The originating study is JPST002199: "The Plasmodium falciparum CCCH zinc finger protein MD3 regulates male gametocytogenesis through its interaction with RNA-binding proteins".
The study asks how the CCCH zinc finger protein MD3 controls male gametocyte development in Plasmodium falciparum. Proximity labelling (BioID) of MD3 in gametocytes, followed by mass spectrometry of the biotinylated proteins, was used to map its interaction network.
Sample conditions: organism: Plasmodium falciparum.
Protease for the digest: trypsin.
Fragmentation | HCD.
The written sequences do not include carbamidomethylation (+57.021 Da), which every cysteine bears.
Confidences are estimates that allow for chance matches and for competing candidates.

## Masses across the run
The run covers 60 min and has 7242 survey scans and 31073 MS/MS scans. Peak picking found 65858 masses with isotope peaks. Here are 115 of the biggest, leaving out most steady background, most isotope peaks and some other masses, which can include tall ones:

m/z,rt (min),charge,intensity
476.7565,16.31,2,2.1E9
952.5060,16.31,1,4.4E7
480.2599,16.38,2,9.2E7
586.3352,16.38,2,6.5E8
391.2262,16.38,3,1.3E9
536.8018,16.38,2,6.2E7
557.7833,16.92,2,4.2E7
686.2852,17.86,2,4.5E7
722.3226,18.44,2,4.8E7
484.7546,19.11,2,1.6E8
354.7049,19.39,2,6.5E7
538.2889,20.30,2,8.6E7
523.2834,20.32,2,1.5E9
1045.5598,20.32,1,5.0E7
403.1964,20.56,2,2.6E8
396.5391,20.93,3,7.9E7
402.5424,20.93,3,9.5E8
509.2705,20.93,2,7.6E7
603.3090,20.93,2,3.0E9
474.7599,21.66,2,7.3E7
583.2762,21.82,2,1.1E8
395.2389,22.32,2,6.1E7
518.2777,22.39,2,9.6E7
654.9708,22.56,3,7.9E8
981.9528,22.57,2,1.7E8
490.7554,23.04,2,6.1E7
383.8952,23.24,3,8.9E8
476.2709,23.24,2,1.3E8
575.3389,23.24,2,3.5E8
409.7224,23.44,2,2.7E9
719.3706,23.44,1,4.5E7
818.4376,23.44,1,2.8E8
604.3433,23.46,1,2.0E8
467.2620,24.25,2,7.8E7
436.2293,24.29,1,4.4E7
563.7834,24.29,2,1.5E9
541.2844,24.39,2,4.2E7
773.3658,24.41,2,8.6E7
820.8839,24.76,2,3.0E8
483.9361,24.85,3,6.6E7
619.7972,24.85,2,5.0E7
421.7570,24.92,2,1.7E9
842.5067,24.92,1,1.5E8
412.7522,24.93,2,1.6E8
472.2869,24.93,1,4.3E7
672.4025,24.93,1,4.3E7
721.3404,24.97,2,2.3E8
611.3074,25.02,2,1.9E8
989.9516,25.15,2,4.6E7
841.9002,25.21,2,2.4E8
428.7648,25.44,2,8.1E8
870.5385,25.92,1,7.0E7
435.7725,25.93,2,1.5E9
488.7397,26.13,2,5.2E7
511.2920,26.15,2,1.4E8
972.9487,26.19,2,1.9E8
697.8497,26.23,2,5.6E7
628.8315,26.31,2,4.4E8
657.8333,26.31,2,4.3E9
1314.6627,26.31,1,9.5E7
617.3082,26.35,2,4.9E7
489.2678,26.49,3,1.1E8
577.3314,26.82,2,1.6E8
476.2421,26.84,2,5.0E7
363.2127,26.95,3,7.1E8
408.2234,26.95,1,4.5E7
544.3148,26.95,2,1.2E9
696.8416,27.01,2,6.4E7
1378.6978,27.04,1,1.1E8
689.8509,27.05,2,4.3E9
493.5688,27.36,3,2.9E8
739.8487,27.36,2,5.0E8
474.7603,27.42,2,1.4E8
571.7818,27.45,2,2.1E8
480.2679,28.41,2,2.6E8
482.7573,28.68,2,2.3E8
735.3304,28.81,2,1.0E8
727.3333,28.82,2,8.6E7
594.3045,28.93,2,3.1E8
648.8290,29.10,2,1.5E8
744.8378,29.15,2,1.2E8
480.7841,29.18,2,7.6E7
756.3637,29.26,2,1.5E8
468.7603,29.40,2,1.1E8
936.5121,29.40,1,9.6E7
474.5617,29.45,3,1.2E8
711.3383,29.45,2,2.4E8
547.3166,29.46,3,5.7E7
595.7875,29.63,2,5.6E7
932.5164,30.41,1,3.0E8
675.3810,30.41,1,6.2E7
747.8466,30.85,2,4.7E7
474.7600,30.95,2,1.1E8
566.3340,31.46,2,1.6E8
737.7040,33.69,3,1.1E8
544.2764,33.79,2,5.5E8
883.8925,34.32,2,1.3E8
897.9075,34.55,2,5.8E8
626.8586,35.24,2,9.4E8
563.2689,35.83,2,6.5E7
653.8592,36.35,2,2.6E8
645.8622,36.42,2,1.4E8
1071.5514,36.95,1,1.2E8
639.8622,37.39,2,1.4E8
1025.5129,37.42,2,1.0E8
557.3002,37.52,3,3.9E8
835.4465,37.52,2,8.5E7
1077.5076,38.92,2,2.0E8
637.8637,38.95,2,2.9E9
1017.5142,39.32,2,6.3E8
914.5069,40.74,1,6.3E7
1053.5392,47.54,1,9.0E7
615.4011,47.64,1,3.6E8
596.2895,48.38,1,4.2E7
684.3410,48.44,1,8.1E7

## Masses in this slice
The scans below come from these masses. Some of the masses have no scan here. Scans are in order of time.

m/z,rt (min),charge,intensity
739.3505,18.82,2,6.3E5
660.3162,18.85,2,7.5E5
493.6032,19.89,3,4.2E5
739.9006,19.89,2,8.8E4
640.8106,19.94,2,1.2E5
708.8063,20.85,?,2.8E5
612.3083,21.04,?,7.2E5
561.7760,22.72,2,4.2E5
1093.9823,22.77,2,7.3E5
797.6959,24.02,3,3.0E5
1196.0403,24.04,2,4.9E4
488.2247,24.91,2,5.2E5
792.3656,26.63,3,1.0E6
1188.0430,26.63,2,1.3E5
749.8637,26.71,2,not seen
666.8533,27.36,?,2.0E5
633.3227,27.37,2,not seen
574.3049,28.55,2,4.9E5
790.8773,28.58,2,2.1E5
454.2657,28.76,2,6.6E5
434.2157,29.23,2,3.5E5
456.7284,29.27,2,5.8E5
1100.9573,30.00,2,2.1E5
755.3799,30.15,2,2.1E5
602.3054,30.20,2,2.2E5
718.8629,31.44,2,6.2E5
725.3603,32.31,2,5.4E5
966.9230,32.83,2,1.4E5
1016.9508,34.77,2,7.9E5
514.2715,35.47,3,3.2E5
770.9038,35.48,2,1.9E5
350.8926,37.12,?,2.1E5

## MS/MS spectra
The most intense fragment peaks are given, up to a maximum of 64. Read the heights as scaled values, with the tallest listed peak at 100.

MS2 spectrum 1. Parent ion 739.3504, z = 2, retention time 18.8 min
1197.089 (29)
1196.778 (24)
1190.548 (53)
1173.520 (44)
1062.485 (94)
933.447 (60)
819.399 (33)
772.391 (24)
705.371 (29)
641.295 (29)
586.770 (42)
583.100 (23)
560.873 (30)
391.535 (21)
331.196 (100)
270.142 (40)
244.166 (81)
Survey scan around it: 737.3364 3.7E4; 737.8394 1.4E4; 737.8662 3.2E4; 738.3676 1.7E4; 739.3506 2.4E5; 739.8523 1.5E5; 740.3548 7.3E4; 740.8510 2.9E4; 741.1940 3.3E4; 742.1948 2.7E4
Top candidate: SSIQENNTCISPK
Estimated confidence: firm, 99%
What each peak is: 244.17 = y2+ | 270.14 = b3-H2O+ | 331.20 = y3+ | 586.77 = y10-H2O++ | 641.30 = b6-H2O+ | 705.37 = y6+ | 819.40 = y7+ | 933.45 = y8+ | 1062.49 = y9+ | 1173.52 = y10-NH3+ | 1190.55 = y10+

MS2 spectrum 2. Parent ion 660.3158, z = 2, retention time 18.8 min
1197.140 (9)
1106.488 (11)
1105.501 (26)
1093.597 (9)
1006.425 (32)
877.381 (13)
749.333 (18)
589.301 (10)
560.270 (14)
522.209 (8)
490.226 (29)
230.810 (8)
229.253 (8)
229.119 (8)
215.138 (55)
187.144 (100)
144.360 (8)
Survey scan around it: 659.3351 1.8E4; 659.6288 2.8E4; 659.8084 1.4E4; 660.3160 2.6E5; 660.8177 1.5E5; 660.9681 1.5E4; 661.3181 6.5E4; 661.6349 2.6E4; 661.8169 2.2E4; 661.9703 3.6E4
Top candidate: TLVEQCVNNDK
Estimated confidence: firm, 99%
What each peak is: 187.14 = a2+ | 215.14 = b2+ | 229.12 = internal-VE | 490.23 = y4+ | 589.30 = y5+ | 749.33 = y6+ | 877.38 = y7+ | 1006.43 = y8+ | 1105.50 = y9+ | 1106.49 = y9+ isotope

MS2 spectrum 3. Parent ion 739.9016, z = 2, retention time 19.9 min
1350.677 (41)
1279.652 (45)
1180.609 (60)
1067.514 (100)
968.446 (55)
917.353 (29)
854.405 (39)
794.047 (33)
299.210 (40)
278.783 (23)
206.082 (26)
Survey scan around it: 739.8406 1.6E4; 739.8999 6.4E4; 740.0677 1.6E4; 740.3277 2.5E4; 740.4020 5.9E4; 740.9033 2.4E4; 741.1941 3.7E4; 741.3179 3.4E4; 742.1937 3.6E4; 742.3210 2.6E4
Top candidate: KAVIVNTYEGQTR
Estimated confidence: firm, 99%
What each peak is: 299.21 = b3+ | 854.41 = y7+ | 968.45 = y8+ | 1067.51 = y9+ | 1180.61 = y10+ | 1279.65 = y11+ | 1350.68 = y12+

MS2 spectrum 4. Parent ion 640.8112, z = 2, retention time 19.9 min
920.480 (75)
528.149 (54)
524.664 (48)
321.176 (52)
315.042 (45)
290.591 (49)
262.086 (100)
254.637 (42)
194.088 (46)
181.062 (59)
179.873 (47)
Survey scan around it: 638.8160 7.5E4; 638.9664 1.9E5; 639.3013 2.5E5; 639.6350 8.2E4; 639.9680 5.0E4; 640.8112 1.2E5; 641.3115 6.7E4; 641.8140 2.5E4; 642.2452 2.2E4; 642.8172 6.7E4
Top candidate: NM(ox)VASINDVSSK
Estimated confidence: good, 90%
What each peak is: 262.09 = b2+ | 321.18 = y3+ | 920.48 = y9+

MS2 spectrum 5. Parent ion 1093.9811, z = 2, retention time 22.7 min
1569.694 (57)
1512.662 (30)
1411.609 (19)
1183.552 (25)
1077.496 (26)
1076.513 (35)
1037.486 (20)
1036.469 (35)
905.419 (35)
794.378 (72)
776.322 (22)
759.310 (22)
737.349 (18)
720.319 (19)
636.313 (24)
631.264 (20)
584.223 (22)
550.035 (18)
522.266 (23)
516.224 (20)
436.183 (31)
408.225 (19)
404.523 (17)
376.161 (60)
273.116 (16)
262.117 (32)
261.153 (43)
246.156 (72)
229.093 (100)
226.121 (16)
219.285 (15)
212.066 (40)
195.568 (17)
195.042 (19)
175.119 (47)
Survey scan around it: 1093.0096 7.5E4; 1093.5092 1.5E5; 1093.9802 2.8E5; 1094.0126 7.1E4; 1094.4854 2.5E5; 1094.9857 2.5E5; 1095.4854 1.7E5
Top candidate: NNFNQGTNNFNQGTNNFNK
Estimated confidence: firm, 99%
What each peak is: 212.07 = b2-NH3+ | 229.09 = b2+ | 261.15 = y2+ | 262.12 = internal-NF | 273.12 = internal-GTN | 376.16 = b3+ | 408.23 = y3+ | 522.27 = y4+ | 636.31 = y5+ | 720.32 = y6-NH3+ | 737.35 = y6+ | 759.31 = b7-NH3+ | 776.32 = b7+ | 794.38 = y7+ | 905.42 = y8-NH3+ | 1036.47 = y9+ | 1037.49 = y9+ isotope | 1183.55 = y10+ | 1411.61 = y12+ | 1512.66 = y13+ | 1569.69 = y14+

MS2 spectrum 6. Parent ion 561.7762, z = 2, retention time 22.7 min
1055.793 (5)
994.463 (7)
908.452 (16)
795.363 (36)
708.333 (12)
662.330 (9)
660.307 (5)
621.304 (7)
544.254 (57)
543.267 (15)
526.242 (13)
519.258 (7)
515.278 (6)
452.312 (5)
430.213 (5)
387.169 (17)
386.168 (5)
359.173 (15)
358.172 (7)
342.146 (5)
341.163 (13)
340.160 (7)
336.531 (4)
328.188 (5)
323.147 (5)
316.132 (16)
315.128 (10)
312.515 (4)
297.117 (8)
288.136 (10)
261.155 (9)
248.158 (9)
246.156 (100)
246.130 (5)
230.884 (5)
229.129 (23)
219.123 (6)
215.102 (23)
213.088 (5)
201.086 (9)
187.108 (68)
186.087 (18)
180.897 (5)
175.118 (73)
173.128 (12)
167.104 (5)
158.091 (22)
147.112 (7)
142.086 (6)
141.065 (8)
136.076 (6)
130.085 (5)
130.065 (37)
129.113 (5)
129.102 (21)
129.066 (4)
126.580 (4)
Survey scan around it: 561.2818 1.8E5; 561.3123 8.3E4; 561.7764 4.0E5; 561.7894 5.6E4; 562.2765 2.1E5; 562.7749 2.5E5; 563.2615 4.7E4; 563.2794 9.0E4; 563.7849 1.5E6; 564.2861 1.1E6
Top candidate: DVLSSCSLNK
Estimated confidence: firm, 99%
What each peak is: 129.10 = y1-H2O+ | 130.09 = y1-NH3+ | 147.11 = y1+ | 187.11 = a2+ | 215.10 = b2+ | 261.16 = y2+ | 328.19 = b3+ | 621.30 = y5+ | 708.33 = y6+ | 795.36 = y7+ | 908.45 = y8+

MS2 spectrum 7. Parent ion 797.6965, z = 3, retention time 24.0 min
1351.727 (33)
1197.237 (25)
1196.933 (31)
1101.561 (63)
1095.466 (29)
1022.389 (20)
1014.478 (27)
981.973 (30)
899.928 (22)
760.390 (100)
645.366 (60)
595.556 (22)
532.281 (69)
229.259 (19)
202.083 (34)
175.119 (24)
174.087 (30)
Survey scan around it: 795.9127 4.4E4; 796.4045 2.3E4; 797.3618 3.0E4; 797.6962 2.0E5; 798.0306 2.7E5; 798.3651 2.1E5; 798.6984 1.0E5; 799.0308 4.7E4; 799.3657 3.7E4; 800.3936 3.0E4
Top candidate: NSYNNNM(ox)GEHINNIDITAGQR
Estimated confidence: good, 90%
What each peak is: 174.09 = a2+ | 175.12 = y1+ | 202.08 = b2+ | 532.28 = y5+ | 645.37 = y6+ | 760.39 = y7+ | 899.93 = y16++ | 1101.56 = y10+ | 1351.73 = y12+

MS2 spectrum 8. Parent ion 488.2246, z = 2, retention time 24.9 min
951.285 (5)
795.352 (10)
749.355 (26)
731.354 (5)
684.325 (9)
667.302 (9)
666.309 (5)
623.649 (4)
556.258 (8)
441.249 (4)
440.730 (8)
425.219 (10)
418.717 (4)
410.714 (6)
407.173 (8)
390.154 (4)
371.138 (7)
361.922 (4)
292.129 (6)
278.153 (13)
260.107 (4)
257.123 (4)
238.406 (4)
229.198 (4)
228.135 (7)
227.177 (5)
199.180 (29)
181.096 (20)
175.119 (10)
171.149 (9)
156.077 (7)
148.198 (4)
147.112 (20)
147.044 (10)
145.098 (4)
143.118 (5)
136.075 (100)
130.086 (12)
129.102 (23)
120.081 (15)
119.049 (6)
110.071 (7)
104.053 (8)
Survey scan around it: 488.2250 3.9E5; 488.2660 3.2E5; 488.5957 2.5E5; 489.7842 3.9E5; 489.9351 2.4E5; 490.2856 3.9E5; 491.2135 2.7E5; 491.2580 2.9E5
Top candidate: YQQMFMK
Estimated confidence: firm, 99%
What each peak is: 104.05 = M immonium | 120.08 = F immonium | 129.10 = y1-H2O+ | 130.09 = y1-NH3+ | 136.08 = Y immonium | 147.11 = y1+ | 257.12 = internal-QQ | 260.11 = internal-QM | 278.15 = y2+ | 292.13 = b2+ | 407.17 = internal-QMF | 425.22 = y3+ | 556.26 = y4+ | 667.30 = y5-NH3+ | 684.33 = y5+ | 795.35 = y6-NH3+

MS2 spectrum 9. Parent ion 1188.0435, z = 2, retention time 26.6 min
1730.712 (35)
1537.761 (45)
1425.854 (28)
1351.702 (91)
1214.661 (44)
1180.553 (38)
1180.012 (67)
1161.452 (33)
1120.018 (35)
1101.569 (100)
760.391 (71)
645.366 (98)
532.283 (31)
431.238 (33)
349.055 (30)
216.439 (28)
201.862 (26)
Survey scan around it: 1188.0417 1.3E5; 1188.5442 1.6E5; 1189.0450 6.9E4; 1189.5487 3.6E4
Relative to scan 7, this peptide measures about 16.00 Da lighter. The peaks in common include that scan's y5+, y6+, y7+, y10+ and y12+.
Top candidate: NSYNNNMGEHINNIDITAGQR
Estimated confidence: good, 90%
What each peak is: 431.24 = y4+ | 532.28 = y5+ | 645.37 = y6+ | 760.39 = y7+ | 1101.57 = y10+ | 1161.45 = b10+ | 1214.66 = y11+ | 1351.70 = y12+ | 1537.76 = y14+ | 1730.71 = b15+

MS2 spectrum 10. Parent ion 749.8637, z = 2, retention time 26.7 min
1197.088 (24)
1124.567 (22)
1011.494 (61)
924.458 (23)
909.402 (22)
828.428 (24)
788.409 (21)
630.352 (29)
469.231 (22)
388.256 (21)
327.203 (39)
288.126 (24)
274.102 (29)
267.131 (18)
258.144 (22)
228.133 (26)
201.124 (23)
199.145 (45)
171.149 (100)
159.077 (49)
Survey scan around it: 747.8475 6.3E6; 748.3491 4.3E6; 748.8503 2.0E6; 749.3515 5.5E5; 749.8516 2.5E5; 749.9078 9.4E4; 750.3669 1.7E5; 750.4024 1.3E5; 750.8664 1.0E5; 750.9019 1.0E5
Top candidate: TGESLSYMNQIQK
Estimated confidence: firm, 99%
What each peak is: 159.08 = b2+ | 258.14 = y2-NH3+ | 274.10 = internal-GES | 288.13 = b3+ | 388.26 = y3+ | 630.35 = y5+ | 924.46 = y7+ | 1011.49 = y8+ | 1124.57 = y9+

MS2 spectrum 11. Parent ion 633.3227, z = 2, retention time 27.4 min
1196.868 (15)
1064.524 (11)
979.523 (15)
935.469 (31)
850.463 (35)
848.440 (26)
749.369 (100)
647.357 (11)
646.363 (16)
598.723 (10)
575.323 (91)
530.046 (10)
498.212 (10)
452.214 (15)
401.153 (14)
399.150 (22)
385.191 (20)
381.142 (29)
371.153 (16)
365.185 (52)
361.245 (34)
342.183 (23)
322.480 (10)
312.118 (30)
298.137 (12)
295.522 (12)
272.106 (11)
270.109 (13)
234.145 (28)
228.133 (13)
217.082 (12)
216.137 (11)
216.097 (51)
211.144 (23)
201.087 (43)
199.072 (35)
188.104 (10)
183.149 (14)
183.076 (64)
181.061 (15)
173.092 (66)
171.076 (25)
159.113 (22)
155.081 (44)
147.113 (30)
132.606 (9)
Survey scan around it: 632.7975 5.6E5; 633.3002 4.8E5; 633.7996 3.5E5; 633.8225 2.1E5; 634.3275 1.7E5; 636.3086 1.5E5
Top candidate: unknown

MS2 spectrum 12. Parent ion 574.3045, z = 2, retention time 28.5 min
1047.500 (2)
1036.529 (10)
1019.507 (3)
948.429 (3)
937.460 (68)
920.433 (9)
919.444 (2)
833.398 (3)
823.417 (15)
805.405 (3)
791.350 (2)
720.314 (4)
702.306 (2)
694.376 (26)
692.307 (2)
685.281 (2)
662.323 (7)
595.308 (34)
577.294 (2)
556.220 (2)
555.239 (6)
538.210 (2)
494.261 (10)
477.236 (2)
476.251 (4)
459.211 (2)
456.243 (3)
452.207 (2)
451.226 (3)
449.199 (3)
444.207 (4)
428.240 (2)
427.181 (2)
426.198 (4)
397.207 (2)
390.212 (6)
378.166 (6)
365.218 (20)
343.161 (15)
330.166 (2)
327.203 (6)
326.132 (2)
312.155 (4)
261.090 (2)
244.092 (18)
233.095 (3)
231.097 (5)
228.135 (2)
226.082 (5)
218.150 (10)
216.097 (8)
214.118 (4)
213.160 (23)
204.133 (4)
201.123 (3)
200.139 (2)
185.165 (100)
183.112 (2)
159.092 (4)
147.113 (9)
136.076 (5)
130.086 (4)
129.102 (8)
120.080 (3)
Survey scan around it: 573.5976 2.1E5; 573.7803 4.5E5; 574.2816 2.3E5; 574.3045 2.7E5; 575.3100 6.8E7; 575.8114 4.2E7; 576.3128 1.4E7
Top candidate: MEEVVVSLNK
Estimated confidence: tentative, 60%
What each peak is: 129.10 = y1-H2O+ | 130.09 = y1-NH3+ | 147.11 = y1+ | 233.10 = a2+ | 261.09 = b2+

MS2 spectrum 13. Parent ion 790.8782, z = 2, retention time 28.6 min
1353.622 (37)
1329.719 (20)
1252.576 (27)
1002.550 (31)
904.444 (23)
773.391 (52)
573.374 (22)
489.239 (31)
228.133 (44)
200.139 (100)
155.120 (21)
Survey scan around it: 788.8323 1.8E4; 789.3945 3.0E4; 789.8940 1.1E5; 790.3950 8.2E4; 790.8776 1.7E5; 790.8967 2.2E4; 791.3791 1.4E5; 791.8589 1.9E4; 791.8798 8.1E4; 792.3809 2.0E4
Top candidate: NLTSNFMGQVNNNK
Estimated confidence: good, 90%
What each peak is: 200.14 = a2+ | 228.13 = b2+ | 489.24 = y4+ | 773.39 = y7+ | 904.44 = y8+ | 1252.58 = y11+ | 1353.62 = y12+

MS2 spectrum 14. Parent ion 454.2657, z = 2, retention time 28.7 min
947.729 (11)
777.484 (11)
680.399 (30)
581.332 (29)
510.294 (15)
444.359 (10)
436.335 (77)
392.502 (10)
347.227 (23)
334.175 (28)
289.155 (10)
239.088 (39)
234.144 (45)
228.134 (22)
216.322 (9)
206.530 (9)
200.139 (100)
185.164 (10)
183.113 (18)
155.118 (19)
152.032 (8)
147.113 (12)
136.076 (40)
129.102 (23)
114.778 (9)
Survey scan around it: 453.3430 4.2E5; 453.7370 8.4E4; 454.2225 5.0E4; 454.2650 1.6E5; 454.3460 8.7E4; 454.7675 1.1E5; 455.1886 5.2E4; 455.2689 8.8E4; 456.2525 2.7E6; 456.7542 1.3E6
Top candidate: NLVAYISK
Estimated confidence: firm, 99%
What each peak is: 129.10 = y1-H2O+ | 136.08 = Y immonium | 147.11 = y1+ | 200.14 = a2+ | 228.13 = b2+ | 234.14 = y2+ | 334.18 = internal-VAY | 347.23 = y3+ | 510.29 = y4+ | 581.33 = y5+ | 680.40 = y6+

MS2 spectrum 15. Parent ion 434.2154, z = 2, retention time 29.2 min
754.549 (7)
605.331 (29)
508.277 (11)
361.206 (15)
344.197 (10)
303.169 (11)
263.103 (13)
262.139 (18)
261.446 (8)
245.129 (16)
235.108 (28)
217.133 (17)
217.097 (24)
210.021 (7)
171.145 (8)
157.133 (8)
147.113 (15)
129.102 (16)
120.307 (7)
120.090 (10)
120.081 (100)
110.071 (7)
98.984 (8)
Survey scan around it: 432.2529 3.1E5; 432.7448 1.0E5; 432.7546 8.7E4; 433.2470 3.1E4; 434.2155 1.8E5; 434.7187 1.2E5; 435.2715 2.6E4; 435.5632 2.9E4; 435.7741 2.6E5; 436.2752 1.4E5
Top candidate: FDPFVDK
Estimated confidence: firm, 99%
What each peak is: 120.08 = F immonium | 129.10 = y1-H2O+ | 147.11 = y1+ | 217.13 = internal-PF-CO | 235.11 = a2+ | 245.13 = internal-PF | 262.14 = y2+ | 263.10 = b2+ | 303.17 = y5++ | 344.20 = internal-PFV | 361.21 = y3+ | 508.28 = y4+ | 605.33 = y5+

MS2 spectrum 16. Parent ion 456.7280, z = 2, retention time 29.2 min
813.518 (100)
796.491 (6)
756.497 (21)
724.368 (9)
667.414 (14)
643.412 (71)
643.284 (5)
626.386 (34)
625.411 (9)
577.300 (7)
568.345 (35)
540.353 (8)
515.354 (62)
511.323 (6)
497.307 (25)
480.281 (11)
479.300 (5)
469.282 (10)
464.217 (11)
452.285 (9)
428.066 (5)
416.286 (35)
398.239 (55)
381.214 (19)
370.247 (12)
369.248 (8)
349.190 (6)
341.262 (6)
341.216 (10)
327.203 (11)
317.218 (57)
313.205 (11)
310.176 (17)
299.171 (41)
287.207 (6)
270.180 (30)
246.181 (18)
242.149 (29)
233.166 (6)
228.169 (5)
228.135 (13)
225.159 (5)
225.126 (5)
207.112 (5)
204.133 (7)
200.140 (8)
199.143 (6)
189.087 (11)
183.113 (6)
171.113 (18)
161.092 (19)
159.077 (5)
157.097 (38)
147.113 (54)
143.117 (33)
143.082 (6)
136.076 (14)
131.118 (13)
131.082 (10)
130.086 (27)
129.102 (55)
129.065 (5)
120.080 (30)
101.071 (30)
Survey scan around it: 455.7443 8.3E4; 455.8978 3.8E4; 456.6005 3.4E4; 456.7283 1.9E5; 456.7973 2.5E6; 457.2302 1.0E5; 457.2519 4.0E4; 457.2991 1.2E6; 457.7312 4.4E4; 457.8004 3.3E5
Top candidate: TSFIDAMK
Estimated confidence: good, 90%
What each peak is: 120.08 = F immonium | 129.10 = y1-H2O+ | 130.09 = y1-NH3+ | 147.11 = y1+ | 161.09 = a2+ | 189.09 = b2+ | 349.19 = y3+ | 464.22 = y4+ | 577.30 = y5+ | 724.37 = y6+
Probable co-eluting peptide: VGLQVVAVK, 2+, precursor 456.80. Ions: 157.10 = b2+ | 246.18 = y2+ | 270.18 = b3+ | 317.22 = y3+ | 398.24 = b4+ | 416.29 = y4+ | 497.31 = b5+ | 515.35 = y5+ | 643.41 = y6+ | 667.41 = b7+ | 756.50 = y7+ | 813.52 = y8+

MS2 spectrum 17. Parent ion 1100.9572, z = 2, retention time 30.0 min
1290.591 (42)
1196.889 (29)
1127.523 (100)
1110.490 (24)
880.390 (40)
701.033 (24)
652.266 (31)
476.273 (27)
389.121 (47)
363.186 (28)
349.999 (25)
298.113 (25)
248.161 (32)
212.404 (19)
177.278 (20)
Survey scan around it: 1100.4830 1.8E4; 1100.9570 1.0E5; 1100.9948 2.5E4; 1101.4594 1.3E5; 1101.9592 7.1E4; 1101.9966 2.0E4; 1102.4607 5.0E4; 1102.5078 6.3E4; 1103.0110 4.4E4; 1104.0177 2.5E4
Top candidate: NNCMNNYYPYNNYIDTK
Estimated confidence: good, 90%
What each peak is: 248.16 = y2+ | 363.19 = y3+ | 389.12 = b3+ | 476.27 = y4+ | 652.27 = internal-PYNNY | 1110.49 = y9-NH3+ | 1127.52 = y9+ | 1290.59 = y10+

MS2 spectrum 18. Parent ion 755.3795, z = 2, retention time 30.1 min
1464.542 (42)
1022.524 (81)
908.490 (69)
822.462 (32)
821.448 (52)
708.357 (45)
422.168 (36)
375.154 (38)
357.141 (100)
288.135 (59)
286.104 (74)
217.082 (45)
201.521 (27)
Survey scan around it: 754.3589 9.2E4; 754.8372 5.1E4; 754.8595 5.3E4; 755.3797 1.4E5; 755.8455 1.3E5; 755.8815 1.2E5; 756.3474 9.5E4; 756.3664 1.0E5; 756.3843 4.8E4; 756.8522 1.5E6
Top candidate: DTSAINSIGNNLYK
Estimated confidence: good, 90%
What each peak is: 217.08 = b2+ | 286.10 = b3-H2O+ | 357.14 = b4-H2O+ | 375.15 = b4+ | 708.36 = y6+ | 821.45 = y7+ | 822.46 = y7+ isotope | 908.49 = y8+ | 1022.52 = y9+

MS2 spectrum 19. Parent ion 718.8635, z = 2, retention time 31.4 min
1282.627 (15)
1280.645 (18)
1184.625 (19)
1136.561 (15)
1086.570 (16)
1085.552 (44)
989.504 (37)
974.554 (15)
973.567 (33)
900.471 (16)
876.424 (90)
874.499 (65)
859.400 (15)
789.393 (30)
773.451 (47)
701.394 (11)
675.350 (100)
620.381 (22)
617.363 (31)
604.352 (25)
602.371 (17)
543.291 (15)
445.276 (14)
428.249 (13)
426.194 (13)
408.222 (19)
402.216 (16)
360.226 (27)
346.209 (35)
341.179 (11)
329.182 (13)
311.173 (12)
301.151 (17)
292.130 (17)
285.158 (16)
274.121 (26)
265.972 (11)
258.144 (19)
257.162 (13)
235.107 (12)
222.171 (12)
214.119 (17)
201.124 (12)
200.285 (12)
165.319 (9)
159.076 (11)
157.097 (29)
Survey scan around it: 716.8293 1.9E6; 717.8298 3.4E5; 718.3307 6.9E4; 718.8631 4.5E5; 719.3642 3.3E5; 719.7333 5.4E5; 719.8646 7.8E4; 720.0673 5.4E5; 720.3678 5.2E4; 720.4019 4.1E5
Top candidate: GVGSFISNPSMNVK
Estimated confidence: firm, 99%
What each peak is: 157.10 = b2+ | 214.12 = b3+ | 274.12 = internal-GSF-H2O | 292.13 = internal-GSF | 301.15 = b4+ | 360.23 = y3+ | 543.29 = b6-H2O+ | 675.35 = y6+ | 789.39 = y7+ | 876.42 = y8+ | 989.50 = y9+ | 1136.56 = y10+ | 1280.65 = y12+

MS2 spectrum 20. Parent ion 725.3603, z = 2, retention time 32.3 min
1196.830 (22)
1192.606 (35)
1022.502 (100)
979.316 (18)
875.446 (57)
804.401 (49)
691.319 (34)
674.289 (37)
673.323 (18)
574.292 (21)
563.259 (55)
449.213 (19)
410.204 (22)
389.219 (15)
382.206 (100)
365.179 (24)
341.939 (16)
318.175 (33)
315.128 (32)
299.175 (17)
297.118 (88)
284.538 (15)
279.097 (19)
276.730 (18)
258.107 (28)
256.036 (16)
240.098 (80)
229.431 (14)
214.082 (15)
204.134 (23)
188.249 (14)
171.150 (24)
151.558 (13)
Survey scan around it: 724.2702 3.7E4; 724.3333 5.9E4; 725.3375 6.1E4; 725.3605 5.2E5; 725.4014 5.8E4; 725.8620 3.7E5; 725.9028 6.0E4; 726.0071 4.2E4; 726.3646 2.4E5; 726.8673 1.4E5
Top candidate: EQGIFAIQNMNGK
Estimated confidence: firm, 99%
What each peak is: 204.13 = y2+ | 240.10 = b2-H2O+ | 258.11 = b2+ | 297.12 = b3-H2O+ | 299.18 = internal-QGI | 315.13 = b3+ | 318.18 = y3+ | 389.22 = internal-GIFA | 410.20 = b4-H2O+ | 449.21 = y4+ | 563.26 = y5+ | 674.29 = y6-NH3+ | 691.32 = y6+ | 804.40 = y7+ | 875.45 = y8+ | 1022.50 = y9+ | 1192.61 = y11+

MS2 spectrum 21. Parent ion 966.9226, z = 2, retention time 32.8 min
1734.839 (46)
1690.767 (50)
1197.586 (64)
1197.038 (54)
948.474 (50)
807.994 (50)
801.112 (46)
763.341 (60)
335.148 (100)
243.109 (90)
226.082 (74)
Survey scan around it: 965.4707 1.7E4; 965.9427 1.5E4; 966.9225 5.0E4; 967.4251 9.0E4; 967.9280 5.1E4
Top candidate: NQTNDYSYAIAELDCR
Estimated confidence: good, 90%
What each peak is: 226.08 = b2-NH3+ | 243.11 = b2+ | 335.15 = y2+ | 763.34 = y6+ | 1197.59 = y10+ | 1690.77 = y14+

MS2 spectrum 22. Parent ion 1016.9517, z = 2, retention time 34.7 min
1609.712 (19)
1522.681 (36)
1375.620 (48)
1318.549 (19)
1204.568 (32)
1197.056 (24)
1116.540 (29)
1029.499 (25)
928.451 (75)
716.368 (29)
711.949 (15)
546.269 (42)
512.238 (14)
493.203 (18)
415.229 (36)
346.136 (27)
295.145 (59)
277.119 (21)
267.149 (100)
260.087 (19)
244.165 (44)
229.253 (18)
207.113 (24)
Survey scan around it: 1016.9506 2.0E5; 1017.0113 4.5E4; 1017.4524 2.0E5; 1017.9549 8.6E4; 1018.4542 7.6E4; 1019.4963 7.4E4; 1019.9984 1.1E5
Top candidate: unknown

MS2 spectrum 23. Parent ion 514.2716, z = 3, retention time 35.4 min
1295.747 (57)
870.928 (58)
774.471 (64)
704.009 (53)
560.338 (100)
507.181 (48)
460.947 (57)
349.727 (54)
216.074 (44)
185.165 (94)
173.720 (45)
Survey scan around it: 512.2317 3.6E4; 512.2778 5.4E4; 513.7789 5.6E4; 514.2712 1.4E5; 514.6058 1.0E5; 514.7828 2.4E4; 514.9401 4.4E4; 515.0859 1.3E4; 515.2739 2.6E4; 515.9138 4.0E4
Top candidate: NNYDIFTLGDIKK
Estimated confidence: good, 90%
What each peak is: 507.18 = b4+ | 560.34 = y5+ | 774.47 = y7+

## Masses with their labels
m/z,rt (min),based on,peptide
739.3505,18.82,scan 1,SSIQENNTCISPK
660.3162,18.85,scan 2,TLVEQCVNNDK
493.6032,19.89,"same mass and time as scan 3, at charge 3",KAVIVNTYEGQTR
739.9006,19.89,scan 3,KAVIVNTYEGQTR
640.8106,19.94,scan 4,NM(ox)VASINDVSSK
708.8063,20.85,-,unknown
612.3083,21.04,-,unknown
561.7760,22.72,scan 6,DVLSSCSLNK
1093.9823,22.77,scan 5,NNFNQGTNNFNQGTNNFNK
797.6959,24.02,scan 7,NSYNNNM(ox)GEHINNIDITAGQR
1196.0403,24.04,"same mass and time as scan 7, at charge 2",NSYNNNM(ox)GEHINNIDITAGQR
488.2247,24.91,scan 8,YQQMFMK
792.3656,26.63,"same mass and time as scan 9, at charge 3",NSYNNNMGEHINNIDITAGQR
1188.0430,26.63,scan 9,NSYNNNMGEHINNIDITAGQR
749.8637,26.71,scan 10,TGESLSYMNQIQK
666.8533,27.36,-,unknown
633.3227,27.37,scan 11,unknown
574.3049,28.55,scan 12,MEEVVVSLNK (uncertain)
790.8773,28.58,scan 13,NLTSNFMGQVNNNK
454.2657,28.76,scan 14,NLVAYISK
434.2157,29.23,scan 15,FDPFVDK
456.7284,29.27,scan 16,TSFIDAMK
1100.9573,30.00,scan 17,NNCMNNYYPYNNYIDTK
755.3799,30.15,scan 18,DTSAINSIGNNLYK
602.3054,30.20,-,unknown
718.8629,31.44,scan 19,GVGSFISNPSMNVK
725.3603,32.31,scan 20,EQGIFAIQNMNGK
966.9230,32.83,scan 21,NQTNDYSYAIAELDCR
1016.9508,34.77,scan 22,unknown
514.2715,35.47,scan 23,NNYDIFTLGDIKK
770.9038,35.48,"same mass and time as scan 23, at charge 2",NNYDIFTLGDIKK
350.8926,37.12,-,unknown